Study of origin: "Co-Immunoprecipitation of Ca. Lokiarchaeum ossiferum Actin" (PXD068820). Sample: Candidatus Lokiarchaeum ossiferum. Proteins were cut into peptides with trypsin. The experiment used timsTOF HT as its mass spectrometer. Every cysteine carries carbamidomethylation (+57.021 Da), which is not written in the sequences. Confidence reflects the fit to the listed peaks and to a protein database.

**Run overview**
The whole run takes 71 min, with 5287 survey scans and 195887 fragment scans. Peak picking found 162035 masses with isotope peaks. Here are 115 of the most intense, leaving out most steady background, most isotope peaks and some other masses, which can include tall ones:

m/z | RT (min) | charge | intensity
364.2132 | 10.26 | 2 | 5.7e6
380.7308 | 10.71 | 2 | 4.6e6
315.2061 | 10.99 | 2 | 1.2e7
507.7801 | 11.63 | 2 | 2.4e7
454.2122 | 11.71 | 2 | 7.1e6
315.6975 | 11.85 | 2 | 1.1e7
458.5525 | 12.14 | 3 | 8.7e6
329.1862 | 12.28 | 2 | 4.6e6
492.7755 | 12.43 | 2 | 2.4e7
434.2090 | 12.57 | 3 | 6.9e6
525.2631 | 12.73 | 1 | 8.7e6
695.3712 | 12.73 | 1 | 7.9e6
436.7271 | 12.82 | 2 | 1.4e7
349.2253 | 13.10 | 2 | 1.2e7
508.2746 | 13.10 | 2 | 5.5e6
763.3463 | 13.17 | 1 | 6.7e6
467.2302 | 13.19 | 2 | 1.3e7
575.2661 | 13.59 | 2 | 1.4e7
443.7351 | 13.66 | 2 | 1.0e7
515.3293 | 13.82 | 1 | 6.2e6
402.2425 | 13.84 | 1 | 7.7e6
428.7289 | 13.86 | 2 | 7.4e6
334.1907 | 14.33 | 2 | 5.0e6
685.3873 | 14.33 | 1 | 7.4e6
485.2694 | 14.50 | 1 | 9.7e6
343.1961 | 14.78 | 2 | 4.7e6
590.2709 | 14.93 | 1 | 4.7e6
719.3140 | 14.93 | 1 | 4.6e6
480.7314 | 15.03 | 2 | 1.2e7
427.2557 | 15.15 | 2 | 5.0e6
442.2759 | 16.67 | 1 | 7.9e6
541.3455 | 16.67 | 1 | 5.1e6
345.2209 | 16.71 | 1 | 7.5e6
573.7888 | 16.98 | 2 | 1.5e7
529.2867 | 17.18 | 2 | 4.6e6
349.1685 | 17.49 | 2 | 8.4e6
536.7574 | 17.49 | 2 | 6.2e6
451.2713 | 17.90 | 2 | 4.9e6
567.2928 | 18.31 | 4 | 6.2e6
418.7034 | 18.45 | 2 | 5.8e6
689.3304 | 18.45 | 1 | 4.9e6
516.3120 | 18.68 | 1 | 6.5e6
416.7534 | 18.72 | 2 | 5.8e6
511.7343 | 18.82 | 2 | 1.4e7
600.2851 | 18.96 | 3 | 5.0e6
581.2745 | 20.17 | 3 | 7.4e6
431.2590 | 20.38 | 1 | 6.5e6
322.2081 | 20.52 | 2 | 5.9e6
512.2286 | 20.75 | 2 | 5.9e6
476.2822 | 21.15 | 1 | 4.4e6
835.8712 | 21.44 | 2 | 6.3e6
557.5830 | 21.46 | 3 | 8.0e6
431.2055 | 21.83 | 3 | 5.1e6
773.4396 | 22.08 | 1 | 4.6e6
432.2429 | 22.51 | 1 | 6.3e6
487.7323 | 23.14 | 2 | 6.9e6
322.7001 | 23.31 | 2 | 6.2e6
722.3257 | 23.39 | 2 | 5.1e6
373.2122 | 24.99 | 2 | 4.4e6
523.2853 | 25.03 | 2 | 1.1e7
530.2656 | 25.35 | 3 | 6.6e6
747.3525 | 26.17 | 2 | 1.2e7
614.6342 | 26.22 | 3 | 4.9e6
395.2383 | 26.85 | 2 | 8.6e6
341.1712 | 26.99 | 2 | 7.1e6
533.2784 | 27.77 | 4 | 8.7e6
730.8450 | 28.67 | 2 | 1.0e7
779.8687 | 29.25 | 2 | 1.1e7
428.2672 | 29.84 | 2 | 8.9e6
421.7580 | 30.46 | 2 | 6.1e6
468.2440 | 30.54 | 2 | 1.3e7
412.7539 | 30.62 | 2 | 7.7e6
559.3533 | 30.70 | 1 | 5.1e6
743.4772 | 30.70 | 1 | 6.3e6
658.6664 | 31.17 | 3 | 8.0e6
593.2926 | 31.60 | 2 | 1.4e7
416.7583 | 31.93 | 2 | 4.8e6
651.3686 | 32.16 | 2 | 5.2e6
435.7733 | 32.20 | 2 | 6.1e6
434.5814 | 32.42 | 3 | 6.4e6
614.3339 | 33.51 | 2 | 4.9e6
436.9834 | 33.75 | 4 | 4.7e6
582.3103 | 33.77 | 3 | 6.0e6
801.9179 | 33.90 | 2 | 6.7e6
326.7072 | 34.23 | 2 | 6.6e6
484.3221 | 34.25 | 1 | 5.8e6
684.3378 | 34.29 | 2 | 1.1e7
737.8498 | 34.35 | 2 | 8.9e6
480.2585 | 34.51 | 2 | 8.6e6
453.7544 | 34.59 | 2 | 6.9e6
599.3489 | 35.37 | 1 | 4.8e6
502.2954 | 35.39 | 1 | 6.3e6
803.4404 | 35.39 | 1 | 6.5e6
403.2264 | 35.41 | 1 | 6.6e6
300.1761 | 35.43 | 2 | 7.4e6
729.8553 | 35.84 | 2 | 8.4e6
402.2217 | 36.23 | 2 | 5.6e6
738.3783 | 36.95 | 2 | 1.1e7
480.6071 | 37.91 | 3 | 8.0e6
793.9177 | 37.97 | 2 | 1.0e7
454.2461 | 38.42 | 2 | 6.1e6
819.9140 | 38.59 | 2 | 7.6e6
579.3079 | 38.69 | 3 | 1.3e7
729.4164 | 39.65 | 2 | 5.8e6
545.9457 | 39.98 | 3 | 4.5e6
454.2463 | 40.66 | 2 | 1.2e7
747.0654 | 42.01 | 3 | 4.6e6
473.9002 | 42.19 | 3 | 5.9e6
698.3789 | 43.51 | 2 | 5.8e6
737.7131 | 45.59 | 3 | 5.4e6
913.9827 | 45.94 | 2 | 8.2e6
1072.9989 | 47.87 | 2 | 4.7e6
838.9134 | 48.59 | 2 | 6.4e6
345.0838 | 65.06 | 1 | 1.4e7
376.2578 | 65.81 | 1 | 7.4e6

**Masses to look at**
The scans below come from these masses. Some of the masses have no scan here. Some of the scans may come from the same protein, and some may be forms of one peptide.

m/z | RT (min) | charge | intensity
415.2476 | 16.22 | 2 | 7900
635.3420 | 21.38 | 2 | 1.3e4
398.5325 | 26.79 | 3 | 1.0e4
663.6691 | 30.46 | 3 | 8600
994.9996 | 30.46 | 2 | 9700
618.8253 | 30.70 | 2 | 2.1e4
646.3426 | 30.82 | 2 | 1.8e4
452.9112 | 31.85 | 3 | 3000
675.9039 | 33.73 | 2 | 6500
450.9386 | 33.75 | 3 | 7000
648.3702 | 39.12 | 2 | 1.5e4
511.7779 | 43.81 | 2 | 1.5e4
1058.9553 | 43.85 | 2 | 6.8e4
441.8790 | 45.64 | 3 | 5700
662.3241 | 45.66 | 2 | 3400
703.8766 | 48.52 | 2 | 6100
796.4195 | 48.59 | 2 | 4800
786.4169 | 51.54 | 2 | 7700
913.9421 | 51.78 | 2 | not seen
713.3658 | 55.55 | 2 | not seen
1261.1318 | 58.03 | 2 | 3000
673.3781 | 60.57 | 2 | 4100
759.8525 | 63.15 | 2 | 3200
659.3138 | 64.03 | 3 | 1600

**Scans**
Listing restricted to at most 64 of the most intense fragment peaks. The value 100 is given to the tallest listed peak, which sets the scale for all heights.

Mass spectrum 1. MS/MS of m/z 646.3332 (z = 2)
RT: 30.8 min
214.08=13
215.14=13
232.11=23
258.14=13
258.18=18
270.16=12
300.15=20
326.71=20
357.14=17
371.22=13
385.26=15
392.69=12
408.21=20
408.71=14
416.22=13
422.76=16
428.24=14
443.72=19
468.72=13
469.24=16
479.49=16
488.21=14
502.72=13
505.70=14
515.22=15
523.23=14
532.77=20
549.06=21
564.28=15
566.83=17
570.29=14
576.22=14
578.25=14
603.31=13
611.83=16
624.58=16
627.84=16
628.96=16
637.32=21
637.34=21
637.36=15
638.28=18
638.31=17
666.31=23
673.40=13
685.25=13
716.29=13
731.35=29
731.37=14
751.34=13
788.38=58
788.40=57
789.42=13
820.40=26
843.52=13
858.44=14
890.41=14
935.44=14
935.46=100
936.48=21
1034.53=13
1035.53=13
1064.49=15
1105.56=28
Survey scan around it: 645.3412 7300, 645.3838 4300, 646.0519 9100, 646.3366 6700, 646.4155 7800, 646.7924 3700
Identified fragments: b3 (258.14) | precursor-H2O++ (637.32) | y7 (731.37) | y8 (788.38) | y9 (935.46) | y10 (1034.53) | y10 isotope (1035.53) | y11 (1105.56)
Best candidate: SVAVFGASTNPNK
ID confidence: 90%
Other candidates: none close
Protein: Acetate--CoA ligase [ADP-forming] I subunit alpha (NEF87_000598, A0ABY6HLY8)

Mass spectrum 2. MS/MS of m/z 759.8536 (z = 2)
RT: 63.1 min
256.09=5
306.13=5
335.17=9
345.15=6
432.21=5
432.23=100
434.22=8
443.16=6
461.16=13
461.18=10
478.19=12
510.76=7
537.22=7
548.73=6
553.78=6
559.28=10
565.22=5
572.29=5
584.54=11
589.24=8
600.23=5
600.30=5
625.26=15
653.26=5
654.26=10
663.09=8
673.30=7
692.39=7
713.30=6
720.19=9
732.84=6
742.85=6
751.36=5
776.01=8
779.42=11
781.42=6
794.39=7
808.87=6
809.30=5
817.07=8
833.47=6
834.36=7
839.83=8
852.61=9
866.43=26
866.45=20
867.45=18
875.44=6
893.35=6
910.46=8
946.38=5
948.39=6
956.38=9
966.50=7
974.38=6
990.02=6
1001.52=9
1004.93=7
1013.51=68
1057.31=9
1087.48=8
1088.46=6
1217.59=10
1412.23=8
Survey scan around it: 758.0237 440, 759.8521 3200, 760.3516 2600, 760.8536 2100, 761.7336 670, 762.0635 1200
Identified fragments: y3 (335.17) | y4 (432.23) | y10-NH3++ (572.29) | y11-H2O++ (600.30) | a6 (625.26) | b6 (653.26) | y6 (692.39) | y7 (779.42) | b8-H2O (809.30) | y8 (866.45) | b9-H2O (956.38) | b9 (974.38) | y9 (1013.51) | b10 (1087.48) | y11 (1217.59)
Best candidate: DGEGFFSSFIPMGK
ID confidence: 99%
Other candidates: none close
Protein: Acetate--CoA ligase [ADP-forming] I subunit alpha (NEF87_000598, A0ABY6HLY8)

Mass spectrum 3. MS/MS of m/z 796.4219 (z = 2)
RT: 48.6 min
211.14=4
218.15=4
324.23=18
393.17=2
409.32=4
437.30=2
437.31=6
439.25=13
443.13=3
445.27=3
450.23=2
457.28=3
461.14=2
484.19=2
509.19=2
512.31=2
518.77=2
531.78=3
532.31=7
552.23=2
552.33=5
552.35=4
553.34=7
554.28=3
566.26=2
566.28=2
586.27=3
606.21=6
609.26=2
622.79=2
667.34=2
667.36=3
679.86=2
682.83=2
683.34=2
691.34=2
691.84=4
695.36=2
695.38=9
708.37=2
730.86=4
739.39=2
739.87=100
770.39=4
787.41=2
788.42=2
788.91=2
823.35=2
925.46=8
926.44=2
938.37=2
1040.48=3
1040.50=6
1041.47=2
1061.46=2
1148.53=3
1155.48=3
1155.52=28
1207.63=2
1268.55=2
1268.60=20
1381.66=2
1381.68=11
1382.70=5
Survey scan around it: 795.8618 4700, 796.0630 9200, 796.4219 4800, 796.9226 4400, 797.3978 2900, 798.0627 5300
Identified fragments: b2 (211.14) | y2 (218.15) | b3 (324.23) | a4 (409.32) | b4 (437.31) | int. PLLD (439.25) | y4 (445.27) | y5 (532.31) | b5 (552.33) | int. PLLDD (554.28) | b6 (667.36) | y12-NH3++ (682.83) | y12-NH3++ isotope (683.34) | y12++ (691.34) | y12++ isotope (691.84) | y6 (695.38) | y13-H2O++ (730.86) | y13++ (739.87) | precursor-H2O++ (787.41) | y8 (925.46) | y9 (1040.48) | y10 (1155.52) | y11 (1268.60) | y12 (1381.68)
Best candidate: IPLLDDETYSNLAK
ID confidence: 99%
Other candidates: none close
Protein: Acetate--CoA ligase [ADP-forming] I subunit alpha (NEF87_000598, A0ABY6HLY8)

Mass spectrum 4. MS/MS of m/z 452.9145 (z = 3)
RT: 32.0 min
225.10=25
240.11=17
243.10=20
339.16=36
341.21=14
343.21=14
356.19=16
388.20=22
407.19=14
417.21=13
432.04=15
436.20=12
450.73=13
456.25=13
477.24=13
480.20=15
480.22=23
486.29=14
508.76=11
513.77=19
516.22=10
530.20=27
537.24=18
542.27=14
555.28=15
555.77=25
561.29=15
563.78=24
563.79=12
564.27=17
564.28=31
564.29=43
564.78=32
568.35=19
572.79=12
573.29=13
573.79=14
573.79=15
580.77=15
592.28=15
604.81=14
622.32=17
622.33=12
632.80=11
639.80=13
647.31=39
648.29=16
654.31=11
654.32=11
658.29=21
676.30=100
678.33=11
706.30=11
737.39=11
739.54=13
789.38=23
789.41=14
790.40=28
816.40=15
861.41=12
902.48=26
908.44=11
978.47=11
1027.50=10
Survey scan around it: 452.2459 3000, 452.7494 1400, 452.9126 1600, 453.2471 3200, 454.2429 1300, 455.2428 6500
Identified fragments: int. QNL (356.19) | y3-NH3 (407.19) | int. NLID (456.25) | int. IDHN (480.22) | y8++ (508.76) | int. DHNY (530.20) | y9-H2O++ (563.78) | y9-NH3++ (564.28) | y9-NH3++ isotope (564.78) | b5 (568.35) | y9++ (572.79) | y9++ isotope (573.29) | y9++ 2nd isotope (573.79) | y10++ (622.32) | y5-H2O (658.29) | y5 (676.30) | y6 (789.38) | y7 (902.48)
Best candidate: LVQNLIDHNYK
ID confidence: 99%
Other candidates: none close
Protein: Acetate--CoA ligase [ADP-forming] I subunit alpha (NEF87_000598, A0ABY6HLY8)

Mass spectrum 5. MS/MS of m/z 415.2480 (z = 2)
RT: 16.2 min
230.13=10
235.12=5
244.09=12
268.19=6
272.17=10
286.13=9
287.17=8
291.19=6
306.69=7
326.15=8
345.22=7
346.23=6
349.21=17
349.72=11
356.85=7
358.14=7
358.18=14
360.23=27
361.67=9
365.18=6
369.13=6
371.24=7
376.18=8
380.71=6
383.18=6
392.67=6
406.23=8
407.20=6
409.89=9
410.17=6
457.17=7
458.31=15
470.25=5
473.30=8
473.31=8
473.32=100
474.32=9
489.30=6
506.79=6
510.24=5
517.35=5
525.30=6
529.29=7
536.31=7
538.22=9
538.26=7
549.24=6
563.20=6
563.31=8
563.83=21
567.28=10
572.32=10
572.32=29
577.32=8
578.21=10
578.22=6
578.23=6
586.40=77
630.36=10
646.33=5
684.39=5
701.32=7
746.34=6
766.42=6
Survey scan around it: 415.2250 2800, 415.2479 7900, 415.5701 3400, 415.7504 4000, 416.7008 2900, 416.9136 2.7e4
Identified fragments: nothing assigned
Best candidate: no peptide assigned

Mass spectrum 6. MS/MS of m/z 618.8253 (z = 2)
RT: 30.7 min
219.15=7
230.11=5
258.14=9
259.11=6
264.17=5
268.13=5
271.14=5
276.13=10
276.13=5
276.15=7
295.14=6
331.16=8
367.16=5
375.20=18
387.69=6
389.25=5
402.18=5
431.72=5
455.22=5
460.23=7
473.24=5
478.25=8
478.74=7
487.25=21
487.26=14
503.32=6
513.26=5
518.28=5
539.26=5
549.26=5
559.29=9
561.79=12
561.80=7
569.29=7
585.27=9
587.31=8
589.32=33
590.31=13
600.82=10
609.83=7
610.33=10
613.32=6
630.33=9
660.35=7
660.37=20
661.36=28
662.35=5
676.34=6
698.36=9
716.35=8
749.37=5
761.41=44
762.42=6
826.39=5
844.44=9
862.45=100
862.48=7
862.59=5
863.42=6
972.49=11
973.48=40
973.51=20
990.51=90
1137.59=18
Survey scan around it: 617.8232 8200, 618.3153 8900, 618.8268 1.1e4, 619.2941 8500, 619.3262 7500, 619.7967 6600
Identified fragments: a2 (219.15) | int. QT (230.11) | int. FQ (276.13) | int. QTT (331.16) | b3 (375.20) | y9-NH3++ (487.25) | y4 (518.28) | b5-H2O (559.29) | y10++ (569.29) | y5 (589.32) | precursor-H2O++ (609.83) | precursor-H2O++ isotope (610.33) | b6-H2O (630.33) | y6 (660.35) | y7 (761.41) | y8-H2O (844.44) | y8 (862.45) | y9-H2O (972.49) | y9-NH3 (973.48) | y9 (990.51) | y10 (1137.59)
Best candidate: VFQTTAAEIEK
ID confidence: 99%
Other candidates: none close
Protein: Metallohydrolase (NEF87_002243, A0ABY6HR24)

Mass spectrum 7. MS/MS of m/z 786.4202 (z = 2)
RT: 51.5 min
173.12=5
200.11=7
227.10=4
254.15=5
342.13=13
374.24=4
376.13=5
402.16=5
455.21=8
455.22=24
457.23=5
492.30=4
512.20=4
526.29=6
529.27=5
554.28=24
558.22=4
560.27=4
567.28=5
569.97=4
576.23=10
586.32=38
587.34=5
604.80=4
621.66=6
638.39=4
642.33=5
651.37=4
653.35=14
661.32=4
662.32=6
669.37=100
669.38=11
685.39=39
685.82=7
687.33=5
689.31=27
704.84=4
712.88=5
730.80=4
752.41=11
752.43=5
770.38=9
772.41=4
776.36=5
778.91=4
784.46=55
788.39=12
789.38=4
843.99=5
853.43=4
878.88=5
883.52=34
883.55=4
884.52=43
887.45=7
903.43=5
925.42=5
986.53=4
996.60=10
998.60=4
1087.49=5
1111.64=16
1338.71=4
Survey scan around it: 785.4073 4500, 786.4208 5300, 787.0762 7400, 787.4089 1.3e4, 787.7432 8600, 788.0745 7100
Identified fragments: int. PE (227.10) | int. PED (342.13) | y4 (374.24) | int. PEDI (455.22) | int. EDIV (457.23) | int. PEDIV (554.28) | b5-H2O (558.22) | b5 (576.23) | y6 (586.32) | int. PEDIVV (653.35) | y13++ (669.37) | y7 (685.39) | b6 (689.31) | y14++ (712.88) | b7-H2O (770.38) | y8 (784.46) | b7 (788.39) | y9 (883.52) | b8 (887.45) | b9 (986.53) | y10 (996.60) | y11 (1111.64)
Best candidate: FSPEDIVVVPDAGVK
ID confidence: 99%
Other candidates: none close
Protein: Metallohydrolase (NEF87_002243, A0ABY6HR24)

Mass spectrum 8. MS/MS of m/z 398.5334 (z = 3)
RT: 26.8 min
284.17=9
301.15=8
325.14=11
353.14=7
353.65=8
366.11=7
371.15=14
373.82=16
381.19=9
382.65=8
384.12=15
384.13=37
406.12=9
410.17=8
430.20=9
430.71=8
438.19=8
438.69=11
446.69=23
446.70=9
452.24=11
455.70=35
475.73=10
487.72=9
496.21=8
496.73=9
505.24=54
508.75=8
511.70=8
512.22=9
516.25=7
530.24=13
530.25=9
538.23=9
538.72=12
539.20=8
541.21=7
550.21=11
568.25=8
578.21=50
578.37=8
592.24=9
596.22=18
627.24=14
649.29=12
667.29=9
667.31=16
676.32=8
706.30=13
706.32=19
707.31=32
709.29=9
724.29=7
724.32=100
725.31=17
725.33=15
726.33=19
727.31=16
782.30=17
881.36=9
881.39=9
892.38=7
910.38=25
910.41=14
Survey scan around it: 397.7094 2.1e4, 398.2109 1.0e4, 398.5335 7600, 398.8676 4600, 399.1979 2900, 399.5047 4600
Identified fragments: y2 (284.17) | y5-H2O++ (325.14) | y6-H2O++ (353.65) | y3-H2O (381.19) | int. HMD (384.13) | y7-H2O++ (446.69) | b8-H2O++ (446.70) | y7++ (455.70) | y8-NH3++ (496.73) | y8++ (505.24) | y4-H2O (512.22) | y4 (530.24) | y5-H2O (649.29) | y5 (667.31) | y6-H2O (706.32) | y6 (724.32) | y7-H2O (892.38) | y7 (910.41)
Best candidate: AIVWGHMDHK
ID confidence: 99%
Other candidates: none close
Protein: Metallohydrolase (NEF87_002243, A0ABY6HR24)

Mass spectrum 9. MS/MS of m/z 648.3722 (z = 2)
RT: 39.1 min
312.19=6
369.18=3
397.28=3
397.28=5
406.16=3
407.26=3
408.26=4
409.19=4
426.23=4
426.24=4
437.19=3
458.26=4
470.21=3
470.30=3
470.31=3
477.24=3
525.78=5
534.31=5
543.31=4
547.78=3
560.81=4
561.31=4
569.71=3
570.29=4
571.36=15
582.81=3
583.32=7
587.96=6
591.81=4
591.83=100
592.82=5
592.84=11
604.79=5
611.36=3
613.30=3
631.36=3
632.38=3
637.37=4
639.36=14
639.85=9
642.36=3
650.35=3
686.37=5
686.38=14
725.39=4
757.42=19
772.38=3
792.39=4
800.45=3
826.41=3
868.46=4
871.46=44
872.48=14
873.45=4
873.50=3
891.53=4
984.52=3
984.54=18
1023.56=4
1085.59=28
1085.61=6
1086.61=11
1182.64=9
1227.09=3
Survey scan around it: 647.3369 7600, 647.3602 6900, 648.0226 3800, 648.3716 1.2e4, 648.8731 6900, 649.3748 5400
Identified fragments: b3 (312.19) | b4-H2O (407.26) | int. PTIN (426.23) | y4 (470.31) | y10-H2O++ (534.31) | y10++ (543.31) | y5 (571.36) | y11-NH3++ (583.32) | y11++ (591.83) | precursor-H2O++ (639.36) | precursor-NH3++ (639.85) | y6 (686.38) | b7 (725.39) | y7 (757.42) | y8 (871.46) | y9 (984.54) | y10 (1085.59) | y11 (1182.64)
Best candidate: IPTINADTPVVR
ID confidence: 99%
Other candidates: none close
Protein: Metallohydrolase (NEF87_002243, A0ABY6HR24)

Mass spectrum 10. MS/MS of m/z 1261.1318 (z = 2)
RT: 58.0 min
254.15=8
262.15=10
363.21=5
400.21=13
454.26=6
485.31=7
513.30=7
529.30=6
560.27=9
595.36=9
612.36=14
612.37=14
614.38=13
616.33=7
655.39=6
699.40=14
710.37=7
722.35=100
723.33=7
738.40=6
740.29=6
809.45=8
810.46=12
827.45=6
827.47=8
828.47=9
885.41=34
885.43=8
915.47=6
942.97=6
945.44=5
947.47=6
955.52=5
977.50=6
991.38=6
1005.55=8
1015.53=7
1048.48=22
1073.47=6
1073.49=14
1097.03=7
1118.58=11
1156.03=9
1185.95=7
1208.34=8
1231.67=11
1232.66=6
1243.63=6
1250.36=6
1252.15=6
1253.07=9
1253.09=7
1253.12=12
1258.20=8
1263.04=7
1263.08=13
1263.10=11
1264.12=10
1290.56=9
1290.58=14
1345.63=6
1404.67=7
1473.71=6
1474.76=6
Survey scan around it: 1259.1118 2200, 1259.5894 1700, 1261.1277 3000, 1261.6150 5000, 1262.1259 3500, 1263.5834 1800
Identified fragments: y2 (262.15) | b5 (400.21) | a6 (485.31) | b6 (513.30) | b7 (612.37) | b8 (699.40) | y6 (722.35) | b9-H2O (809.45) | b9 (827.47) | b9 isotope (828.47) | y7 (885.41) | y8 (1048.48) | y20++ (1097.03) | b12 (1118.58) | b13 (1231.67) | y11 (1290.58)
Best candidate: AGSLAIVSQSGFINGAYYPDFTSR
ID confidence: 99%
Other candidates: none close
Protein: Acetate--CoA ligase [ADP-forming] I subunit alpha (NEF87_000598, A0ABY6HLY8)

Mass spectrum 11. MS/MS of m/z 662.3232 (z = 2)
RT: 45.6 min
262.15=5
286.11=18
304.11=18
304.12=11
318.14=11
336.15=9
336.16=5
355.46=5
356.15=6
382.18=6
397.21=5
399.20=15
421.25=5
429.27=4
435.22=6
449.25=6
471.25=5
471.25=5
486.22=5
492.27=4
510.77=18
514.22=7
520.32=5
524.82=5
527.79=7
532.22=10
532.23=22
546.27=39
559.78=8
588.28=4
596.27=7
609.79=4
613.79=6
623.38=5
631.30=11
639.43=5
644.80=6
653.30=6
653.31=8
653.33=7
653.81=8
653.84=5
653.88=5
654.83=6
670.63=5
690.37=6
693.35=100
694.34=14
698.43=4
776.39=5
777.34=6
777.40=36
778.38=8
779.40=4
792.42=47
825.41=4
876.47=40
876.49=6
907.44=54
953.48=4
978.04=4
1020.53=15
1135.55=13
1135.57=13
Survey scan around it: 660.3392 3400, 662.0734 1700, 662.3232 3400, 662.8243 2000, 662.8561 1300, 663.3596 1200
Identified fragments: y2 (262.15) | b3-H2O (286.11) | b3 (304.12) | y3-NH3 (382.18) | y3 (399.20) | y8++ (510.77) | b5-H2O (514.22) | b5 (532.23) | y4 (546.27) | y10-H2O++ (609.79) | b6 (631.30) | precursor-H2O++ (653.31) | precursor-NH3++ (653.81) | y5 (693.35) | y6 (792.42) | y7 (907.44) | y8 (1020.53) | y9 (1135.55)
Best candidate: STDLDVFFHSR
ID confidence: 99%
Other candidates: none close
Protein: Acetate--CoA ligase [ADP-forming] I subunit alpha (NEF87_000598, A0ABY6HLY8)

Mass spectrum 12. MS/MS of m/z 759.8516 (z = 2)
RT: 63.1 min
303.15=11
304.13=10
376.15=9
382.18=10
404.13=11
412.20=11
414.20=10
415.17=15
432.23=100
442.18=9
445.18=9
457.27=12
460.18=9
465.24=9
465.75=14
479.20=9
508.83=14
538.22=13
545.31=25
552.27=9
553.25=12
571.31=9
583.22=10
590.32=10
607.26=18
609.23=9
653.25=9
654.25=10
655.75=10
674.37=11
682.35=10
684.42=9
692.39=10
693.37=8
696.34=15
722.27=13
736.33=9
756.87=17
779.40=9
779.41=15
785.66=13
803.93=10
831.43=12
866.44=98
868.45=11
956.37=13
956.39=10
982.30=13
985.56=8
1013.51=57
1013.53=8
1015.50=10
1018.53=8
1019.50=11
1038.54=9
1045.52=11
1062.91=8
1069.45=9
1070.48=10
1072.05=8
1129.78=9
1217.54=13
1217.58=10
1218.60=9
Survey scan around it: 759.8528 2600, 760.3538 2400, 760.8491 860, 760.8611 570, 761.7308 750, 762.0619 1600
Same precursor as scan 2 and at about the same time. Recurring here: that scan's b6, y4, y7, y8 and y9.
Identified fragments: y4 (432.23) | y5 (545.31) | b6 (653.25) | b7-H2O (722.27) | y7 (779.41) | y8 (866.44) | b9-H2O (956.37) | y9 (1013.51) | b10-H2O (1069.45)
Best candidate: DGEGFFSSFIPMGK
ID confidence: 99%
Other candidates: none close
Protein: Acetate--CoA ligase [ADP-forming] I subunit alpha (NEF87_000598, A0ABY6HLY8)

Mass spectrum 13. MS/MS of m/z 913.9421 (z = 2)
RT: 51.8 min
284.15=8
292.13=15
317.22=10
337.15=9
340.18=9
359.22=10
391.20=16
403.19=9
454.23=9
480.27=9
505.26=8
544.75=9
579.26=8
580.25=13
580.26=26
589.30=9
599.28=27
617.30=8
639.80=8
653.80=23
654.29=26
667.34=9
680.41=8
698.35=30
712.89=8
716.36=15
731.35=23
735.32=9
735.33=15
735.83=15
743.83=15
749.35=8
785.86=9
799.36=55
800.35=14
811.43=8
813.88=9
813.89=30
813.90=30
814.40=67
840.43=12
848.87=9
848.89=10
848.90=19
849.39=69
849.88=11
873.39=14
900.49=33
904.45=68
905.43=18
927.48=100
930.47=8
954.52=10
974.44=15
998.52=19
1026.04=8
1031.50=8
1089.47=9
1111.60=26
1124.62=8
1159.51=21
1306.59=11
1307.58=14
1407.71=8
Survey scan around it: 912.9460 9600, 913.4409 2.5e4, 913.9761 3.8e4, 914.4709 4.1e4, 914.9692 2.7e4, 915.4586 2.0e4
Identified fragments: y3 (317.22) | y4 (480.27) | y6 (680.41) | y7 (840.43) | precursor-H2O++ (904.45)
Best candidate: GTEDN[+0.9840]GQGLICSLYGLK selected as M+1
ID confidence: 45%
Other candidates: GTEDNGQGLICSLYGLK selected as M+2 5%
Protein: Metallohydrolase (NEF87_002243, A0ABY6HR24), if the peptide is right

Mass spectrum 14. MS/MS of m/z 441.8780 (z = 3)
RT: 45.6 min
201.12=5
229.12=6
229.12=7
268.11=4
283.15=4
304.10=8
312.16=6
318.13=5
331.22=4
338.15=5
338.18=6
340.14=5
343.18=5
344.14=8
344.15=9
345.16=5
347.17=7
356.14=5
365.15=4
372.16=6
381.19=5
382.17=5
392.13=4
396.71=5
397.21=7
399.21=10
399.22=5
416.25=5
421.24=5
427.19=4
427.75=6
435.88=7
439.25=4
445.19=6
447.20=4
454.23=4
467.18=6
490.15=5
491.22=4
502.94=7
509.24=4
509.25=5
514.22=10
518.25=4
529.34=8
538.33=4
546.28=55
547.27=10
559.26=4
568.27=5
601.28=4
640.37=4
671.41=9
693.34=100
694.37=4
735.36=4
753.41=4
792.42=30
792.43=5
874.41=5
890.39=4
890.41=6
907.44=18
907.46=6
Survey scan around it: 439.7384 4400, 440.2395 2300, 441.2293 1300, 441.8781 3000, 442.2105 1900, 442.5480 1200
The same neutral mass as scan 11, at another charge and at about the same time. Recurring here: scan 11's y3, y4, y5, y6 and y7.
Identified fragments: int. DL (229.12) | int. DLD (344.15) | y5++ (347.17) | int. FHS (372.16) | y6++ (396.71) | y3 (399.21) | precursor-H2O+++ (435.88) | int. TDLD (445.19) | y7++ (454.23) | int. DVFF (509.24) | b5-H2O (514.22) | y4 (546.28) | y9-H2O++ (559.26) | y9++ (568.27) | y5 (693.34) | y6 (792.42) | y7-NH3 (890.41) | y7 (907.44)
Best candidate: STDLDVFFHSR
ID confidence: 99%
Other candidates: none close
Protein: Acetate--CoA ligase [ADP-forming] I subunit alpha (NEF87_000598, A0ABY6HLY8)

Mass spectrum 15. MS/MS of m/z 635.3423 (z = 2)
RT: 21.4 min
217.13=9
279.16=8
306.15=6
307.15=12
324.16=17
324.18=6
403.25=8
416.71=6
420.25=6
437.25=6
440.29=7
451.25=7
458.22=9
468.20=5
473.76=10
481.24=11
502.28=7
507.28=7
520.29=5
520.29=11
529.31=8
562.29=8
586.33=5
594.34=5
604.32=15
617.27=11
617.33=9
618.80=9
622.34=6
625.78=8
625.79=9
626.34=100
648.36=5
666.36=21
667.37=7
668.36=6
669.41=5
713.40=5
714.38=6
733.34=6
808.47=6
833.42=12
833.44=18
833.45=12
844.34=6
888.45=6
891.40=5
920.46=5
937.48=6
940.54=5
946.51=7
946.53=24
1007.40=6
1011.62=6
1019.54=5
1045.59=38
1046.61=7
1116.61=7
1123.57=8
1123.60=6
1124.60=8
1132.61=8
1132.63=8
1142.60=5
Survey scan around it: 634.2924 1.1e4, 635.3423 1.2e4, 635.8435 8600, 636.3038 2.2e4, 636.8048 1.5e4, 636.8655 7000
Identified fragments: b3-H2O (306.15) | b3 (324.16) | b4 (437.25) | y10++ (473.76) | b12++ (562.29) | b6-H2O (604.32) | b6 (622.34) | precursor-H2O++ (626.34) | y7 (648.36) | y9 (833.45) | y10 (946.53) | y11 (1045.59) | b12 (1123.60) | b12 isotope (1124.60)
Best candidate: SHVIGQAKTGSGK
ID confidence: 50%
Other candidates: none close
Protein: DEAD-box ATP-dependent RNA helicase CshA (NEF87_002602, A0ABY6HTX1), if the peptide is right

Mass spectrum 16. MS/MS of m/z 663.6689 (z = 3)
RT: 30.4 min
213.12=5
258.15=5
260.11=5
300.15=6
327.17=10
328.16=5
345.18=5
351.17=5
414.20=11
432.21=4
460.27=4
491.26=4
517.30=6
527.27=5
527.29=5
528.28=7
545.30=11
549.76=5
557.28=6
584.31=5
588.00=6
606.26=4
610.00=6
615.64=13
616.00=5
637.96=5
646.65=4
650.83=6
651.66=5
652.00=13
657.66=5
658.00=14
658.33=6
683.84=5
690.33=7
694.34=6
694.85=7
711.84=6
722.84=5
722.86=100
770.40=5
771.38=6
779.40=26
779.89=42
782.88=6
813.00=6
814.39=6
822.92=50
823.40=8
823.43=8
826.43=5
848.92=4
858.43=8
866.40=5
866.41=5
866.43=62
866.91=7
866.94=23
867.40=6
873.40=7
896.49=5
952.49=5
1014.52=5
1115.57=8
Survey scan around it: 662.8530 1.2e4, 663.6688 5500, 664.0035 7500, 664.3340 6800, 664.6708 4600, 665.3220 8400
Identified fragments: b3 (258.15) | b4-H2O (327.17) | b4 (345.18) | b5-H2O (414.20) | b5 (432.21) | y4 (460.27) | a6 (517.30) | b6-H2O (527.29) | b6 (545.30) | b7-H2O (584.31) | y13++ (650.83) | precursor-H2O+++ (657.66) | precursor-NH3+++ (658.00) | y14++ (694.34) | y14++ isotope (694.85) | y15++ (722.86) | y16-H2O++ (770.40) | y16++ (779.40) | y17-NH3++ (814.39) | y17++ (822.92) | y8 (826.43) | b19-NH3++ (848.92) | y18++ (866.43) | y10 (1014.52) | y11 (1115.57)
Best candidate: SGLSSIGSNATTSHTGALAEK
ID confidence: 99%
Other candidates: none close
Protein: Acetate--CoA ligase [ADP-forming] I subunit alpha (NEF87_000598, A0ABY6HLY8)

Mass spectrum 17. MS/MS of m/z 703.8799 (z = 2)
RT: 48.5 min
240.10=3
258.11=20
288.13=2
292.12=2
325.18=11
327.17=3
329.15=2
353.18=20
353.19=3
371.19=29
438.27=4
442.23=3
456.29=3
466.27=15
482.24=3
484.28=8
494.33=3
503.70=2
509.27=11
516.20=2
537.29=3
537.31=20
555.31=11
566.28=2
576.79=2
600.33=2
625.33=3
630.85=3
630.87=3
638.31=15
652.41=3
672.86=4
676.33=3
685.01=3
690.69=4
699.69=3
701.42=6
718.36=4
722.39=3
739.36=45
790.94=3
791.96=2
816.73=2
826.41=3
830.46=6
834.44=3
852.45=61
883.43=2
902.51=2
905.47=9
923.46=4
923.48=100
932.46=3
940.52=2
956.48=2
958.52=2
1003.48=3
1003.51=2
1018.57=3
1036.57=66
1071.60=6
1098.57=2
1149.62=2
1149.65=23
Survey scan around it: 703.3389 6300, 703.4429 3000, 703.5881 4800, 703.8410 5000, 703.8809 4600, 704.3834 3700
Identified fragments: b2-H2O (240.10) | b2 (258.11) | b3-H2O (353.18) | b3 (371.19) | b4-H2O (466.27) | b4 (484.28) | y4 (509.27) | b5-H2O (537.31) | b5 (555.31) | y5 (638.31) | y6 (739.36) | y7-H2O (834.44) | y7 (852.45) | y8-H2O (905.47) | y8 (923.48) | y9 (1036.57) | y10 (1149.65)
Best candidate: EQIIALTENFTK
ID confidence: 99%
Other candidates: none close
Protein: Acetate--CoA ligase [ADP-forming] I subunit alpha (NEF87_000598, A0ABY6HLY8)

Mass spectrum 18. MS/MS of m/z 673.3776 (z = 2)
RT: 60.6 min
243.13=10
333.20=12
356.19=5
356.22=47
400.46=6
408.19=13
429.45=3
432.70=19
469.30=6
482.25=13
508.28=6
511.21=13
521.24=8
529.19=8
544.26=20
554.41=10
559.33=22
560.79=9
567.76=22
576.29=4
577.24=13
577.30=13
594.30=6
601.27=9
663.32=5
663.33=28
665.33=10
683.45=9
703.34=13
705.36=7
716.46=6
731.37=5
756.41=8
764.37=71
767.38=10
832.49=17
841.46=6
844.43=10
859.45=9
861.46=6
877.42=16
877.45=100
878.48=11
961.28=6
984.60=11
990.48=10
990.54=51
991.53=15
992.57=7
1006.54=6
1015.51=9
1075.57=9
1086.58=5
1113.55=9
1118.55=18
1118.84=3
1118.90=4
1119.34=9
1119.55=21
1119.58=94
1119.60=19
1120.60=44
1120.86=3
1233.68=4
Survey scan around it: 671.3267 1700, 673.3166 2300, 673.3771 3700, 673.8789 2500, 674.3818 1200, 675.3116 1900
Identified fragments: y2 (333.20) | b3 (356.22) | b4 (469.30) | y4 (576.29) | y5 (663.33) | b6 (683.45) | y6 (764.37) | y7-H2O (859.45) | y7 (877.45) | y8 (990.54) | y9 (1119.58)
Best candidate: IIEIITSWGWK
ID confidence: 99%
Other candidates: none close
Protein: Metallohydrolase (NEF87_002243, A0ABY6HR24)

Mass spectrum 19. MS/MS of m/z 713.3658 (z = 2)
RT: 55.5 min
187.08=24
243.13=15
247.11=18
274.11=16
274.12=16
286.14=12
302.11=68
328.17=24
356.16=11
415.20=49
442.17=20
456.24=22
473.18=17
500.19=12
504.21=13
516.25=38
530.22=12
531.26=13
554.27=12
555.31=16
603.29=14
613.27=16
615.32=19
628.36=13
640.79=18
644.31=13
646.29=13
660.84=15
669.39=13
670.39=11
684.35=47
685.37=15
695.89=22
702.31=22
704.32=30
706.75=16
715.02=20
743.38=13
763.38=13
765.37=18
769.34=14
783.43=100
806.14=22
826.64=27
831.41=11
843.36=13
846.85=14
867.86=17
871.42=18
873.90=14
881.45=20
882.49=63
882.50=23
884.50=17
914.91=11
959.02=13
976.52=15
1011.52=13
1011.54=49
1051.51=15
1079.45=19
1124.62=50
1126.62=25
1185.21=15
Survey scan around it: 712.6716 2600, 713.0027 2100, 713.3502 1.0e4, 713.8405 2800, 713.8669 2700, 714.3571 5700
Identified fragments: a2 (274.12) | b2 (302.11) | b3 (415.20) | y4 (456.24) | y5 (555.31) | y6 (684.35) | y7 (783.43) | b7 (871.42) | y8 (882.49) | y9 (1011.54) | y10 (1124.62)
Best candidate: DWLEVVEVPDPK
ID confidence: 99%
Other candidates: none close
Protein: Metallohydrolase (NEF87_002243, A0ABY6HR24)

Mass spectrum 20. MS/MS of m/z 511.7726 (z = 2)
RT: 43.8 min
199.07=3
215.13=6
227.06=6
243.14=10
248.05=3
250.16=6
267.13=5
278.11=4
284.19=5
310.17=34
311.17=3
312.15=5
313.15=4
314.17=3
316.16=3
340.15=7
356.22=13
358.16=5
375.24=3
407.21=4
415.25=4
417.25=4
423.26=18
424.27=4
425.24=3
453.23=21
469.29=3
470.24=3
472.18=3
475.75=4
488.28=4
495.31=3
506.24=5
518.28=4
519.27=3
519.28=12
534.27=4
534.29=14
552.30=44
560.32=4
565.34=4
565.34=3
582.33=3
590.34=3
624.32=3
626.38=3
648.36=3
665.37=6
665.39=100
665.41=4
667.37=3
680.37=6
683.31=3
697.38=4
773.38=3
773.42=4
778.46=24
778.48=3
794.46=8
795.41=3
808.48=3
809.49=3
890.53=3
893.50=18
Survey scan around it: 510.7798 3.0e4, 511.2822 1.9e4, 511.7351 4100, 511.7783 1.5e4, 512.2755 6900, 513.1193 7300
Identified fragments: int. LE (243.14) | y2 (310.17) | b3-H2O (340.15) | int. ILE (356.22) | b3 (358.16) | y3 (423.26) | b4-H2O (453.23) | int. LEIY (519.28) | y4-H2O (534.29) | y4 (552.30) | y5-NH3 (648.36) | y5 (665.39) | y6 (778.46) | y7 (893.50)
Best candidate: EDILEIYK
ID confidence: 99%
Other candidates: none close
Protein: Metallohydrolase (NEF87_002243, A0ABY6HR24)

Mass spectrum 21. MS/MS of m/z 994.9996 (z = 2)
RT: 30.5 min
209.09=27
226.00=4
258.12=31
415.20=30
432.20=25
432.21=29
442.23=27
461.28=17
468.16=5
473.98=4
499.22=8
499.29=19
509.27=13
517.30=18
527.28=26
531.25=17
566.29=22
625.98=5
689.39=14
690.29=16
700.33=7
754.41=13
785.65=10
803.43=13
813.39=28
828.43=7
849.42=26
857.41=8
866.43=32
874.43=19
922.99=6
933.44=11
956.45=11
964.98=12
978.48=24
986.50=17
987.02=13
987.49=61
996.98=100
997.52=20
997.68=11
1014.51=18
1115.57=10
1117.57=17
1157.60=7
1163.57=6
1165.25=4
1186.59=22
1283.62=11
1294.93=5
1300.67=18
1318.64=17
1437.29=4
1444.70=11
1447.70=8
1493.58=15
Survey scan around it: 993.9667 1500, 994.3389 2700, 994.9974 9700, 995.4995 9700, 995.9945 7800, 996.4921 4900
Same neutral mass as scan 16, in a different charge state and at about the same time. Shared peaks include that scan's b5, y10, y11 and y18++.
Identified fragments: b5 (432.21) | b6-H2O (527.28) | y7 (689.39) | b18-NH3++ (813.39) | b19++ (857.41) | y18++ (866.43) | b10 (874.43) | precursor-NH3++ (986.50) | y10 (1014.51) | y11 (1115.57) | b13 (1163.57) | y12 (1186.59) | y13-NH3 (1283.62) | y13 (1300.67) | y15 (1444.70)
Best candidate: SGLSSIGSNATTSHTGALAEK
ID confidence: 99%
Other candidates: none close
Protein: Acetate--CoA ligase [ADP-forming] I subunit alpha (NEF87_000598, A0ABY6HLY8)

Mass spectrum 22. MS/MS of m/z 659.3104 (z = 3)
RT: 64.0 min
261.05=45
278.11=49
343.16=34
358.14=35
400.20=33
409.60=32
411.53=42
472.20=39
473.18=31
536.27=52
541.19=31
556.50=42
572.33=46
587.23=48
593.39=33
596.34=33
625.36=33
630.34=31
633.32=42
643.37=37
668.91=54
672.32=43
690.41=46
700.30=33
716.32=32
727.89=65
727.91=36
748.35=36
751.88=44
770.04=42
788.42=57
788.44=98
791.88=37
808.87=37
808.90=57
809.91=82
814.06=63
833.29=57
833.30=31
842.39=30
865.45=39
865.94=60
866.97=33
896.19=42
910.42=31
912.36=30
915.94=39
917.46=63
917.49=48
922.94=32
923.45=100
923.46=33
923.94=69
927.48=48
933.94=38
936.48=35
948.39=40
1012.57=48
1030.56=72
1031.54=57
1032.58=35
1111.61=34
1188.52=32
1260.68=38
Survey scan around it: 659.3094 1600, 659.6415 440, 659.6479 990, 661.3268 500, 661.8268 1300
Identified fragments: y9++ (572.33) | y5 (625.36) | y6 (788.42) | y13++ (808.90) | b7 (833.30) | y14++ (865.45) | y7 (917.46) | y15++ (922.94) | y8 (1030.56) | b10 (1188.52)
Best candidate: MDLDENDILEYLIHDK
ID confidence: 99%
Other candidates: none close
Protein: Acetate--CoA ligase [ADP-forming] I subunit alpha (NEF87_000598, A0ABY6HLY8)

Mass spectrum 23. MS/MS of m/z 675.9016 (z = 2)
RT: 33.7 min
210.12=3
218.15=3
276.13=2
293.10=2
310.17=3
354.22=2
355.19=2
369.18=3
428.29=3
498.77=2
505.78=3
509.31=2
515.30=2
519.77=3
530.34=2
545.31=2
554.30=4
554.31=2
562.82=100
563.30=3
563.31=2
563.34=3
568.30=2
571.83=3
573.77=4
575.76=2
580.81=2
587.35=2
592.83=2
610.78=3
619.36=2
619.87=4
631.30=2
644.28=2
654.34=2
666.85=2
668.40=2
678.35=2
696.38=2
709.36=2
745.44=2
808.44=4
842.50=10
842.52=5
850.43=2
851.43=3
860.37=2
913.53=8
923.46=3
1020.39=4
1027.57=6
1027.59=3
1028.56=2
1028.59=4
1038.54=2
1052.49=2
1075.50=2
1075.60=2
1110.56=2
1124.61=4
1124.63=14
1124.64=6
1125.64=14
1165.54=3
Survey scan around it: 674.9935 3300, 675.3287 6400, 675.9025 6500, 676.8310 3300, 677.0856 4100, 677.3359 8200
Identified fragments: y9-NH3++ (505.78) | b5 (509.31) | y10-NH3++ (554.30) | y10++ (562.82) | int. PVEEI (568.30) | y11++ (619.36) | y6 (745.44) | y7 (842.50) | y8 (913.53) | y9 (1027.57) | y10 (1124.63)
Best candidate: LLPNAPVEEIKK
ID confidence: 99%
Other candidates: none close
Protein: Metallohydrolase (NEF87_002243, A0ABY6HR24)

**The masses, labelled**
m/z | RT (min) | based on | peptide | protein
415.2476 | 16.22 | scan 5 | unassigned | -
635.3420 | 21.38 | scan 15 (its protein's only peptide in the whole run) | SHVIGQAKTGSGK (uncertain) | DEAD-box ATP-dependent RNA helicase CshA (A0ABY6HTX1), if the peptide is right (rests on one peptide)
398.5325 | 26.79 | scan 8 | AIVWGHMDHK | Metallohydrolase (A0ABY6HR24)
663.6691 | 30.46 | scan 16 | SGLSSIGSNATTSHTGALAEK | Acetate--CoA ligase [ADP-forming] I subunit alpha (A0ABY6HLY8)
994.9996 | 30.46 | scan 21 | SGLSSIGSNATTSHTGALAEK | Acetate--CoA ligase [ADP-forming] I subunit alpha (A0ABY6HLY8)
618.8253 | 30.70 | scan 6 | VFQTTAAEIEK | Metallohydrolase (A0ABY6HR24)
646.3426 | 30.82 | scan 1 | SVAVFGASTNPNK | Acetate--CoA ligase [ADP-forming] I subunit alpha (A0ABY6HLY8)
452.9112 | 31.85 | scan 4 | LVQNLIDHNYK | Acetate--CoA ligase [ADP-forming] I subunit alpha (A0ABY6HLY8)
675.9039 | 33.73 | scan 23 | LLPNAPVEEIKK | Metallohydrolase (A0ABY6HR24)
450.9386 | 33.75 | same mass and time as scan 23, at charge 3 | LLPNAPVEEIKK | Metallohydrolase (A0ABY6HR24)
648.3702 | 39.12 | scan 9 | IPTINADTPVVR | Metallohydrolase (A0ABY6HR24)
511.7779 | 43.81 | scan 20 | EDILEIYK | Metallohydrolase (A0ABY6HR24)
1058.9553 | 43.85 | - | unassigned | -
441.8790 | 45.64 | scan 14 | STDLDVFFHSR | Acetate--CoA ligase [ADP-forming] I subunit alpha (A0ABY6HLY8)
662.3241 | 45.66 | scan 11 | STDLDVFFHSR | Acetate--CoA ligase [ADP-forming] I subunit alpha (A0ABY6HLY8)
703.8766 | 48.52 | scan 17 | EQIIALTENFTK | Acetate--CoA ligase [ADP-forming] I subunit alpha (A0ABY6HLY8)
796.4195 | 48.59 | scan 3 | IPLLDDETYSNLAK | Acetate--CoA ligase [ADP-forming] I subunit alpha (A0ABY6HLY8)
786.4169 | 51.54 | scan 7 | FSPEDIVVVPDAGVK | Metallohydrolase (A0ABY6HR24)
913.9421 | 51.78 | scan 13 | GTEDN[+0.9840]GQGLICSLYGLK selected as M+1 (only a guess) | Metallohydrolase (A0ABY6HR24), if the peptide is right
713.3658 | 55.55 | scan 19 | DWLEVVEVPDPK | Metallohydrolase (A0ABY6HR24)
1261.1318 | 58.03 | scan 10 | AGSLAIVSQSGFINGAYYPDFTSR | Acetate--CoA ligase [ADP-forming] I subunit alpha (A0ABY6HLY8)
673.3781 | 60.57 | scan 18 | IIEIITSWGWK | Metallohydrolase (A0ABY6HR24)
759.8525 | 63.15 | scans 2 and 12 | DGEGFFSSFIPMGK | Acetate--CoA ligase [ADP-forming] I subunit alpha (A0ABY6HLY8)
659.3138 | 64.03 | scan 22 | MDLDENDILEYLIHDK | Acetate--CoA ligase [ADP-forming] I subunit alpha (A0ABY6HLY8)

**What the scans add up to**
- Scans 1, 2, 3, 4, 10, 11, 12, 14, 16, 17, 21 and 22: 9 peptides of Acetate--CoA ligase [ADP-forming] I subunit alpha (NEF87_000598, A0ABY6HLY8). These scans cover residues 7-30, 35-45, 120-131, 148-161, 164-187, 203-218, 256-276 and 345-358 of its 477 residues.
- Scans 6, 7, 8, 9, 18, 19, 20 and 23: 8 peptides of Metallohydrolase (NEF87_002243, A0ABY6HR24). These scans cover residues 17-24, 48-70, 182-196, 291-313, 330-341 and 376-385 of its 411 residues. Scan 13 may belong here too.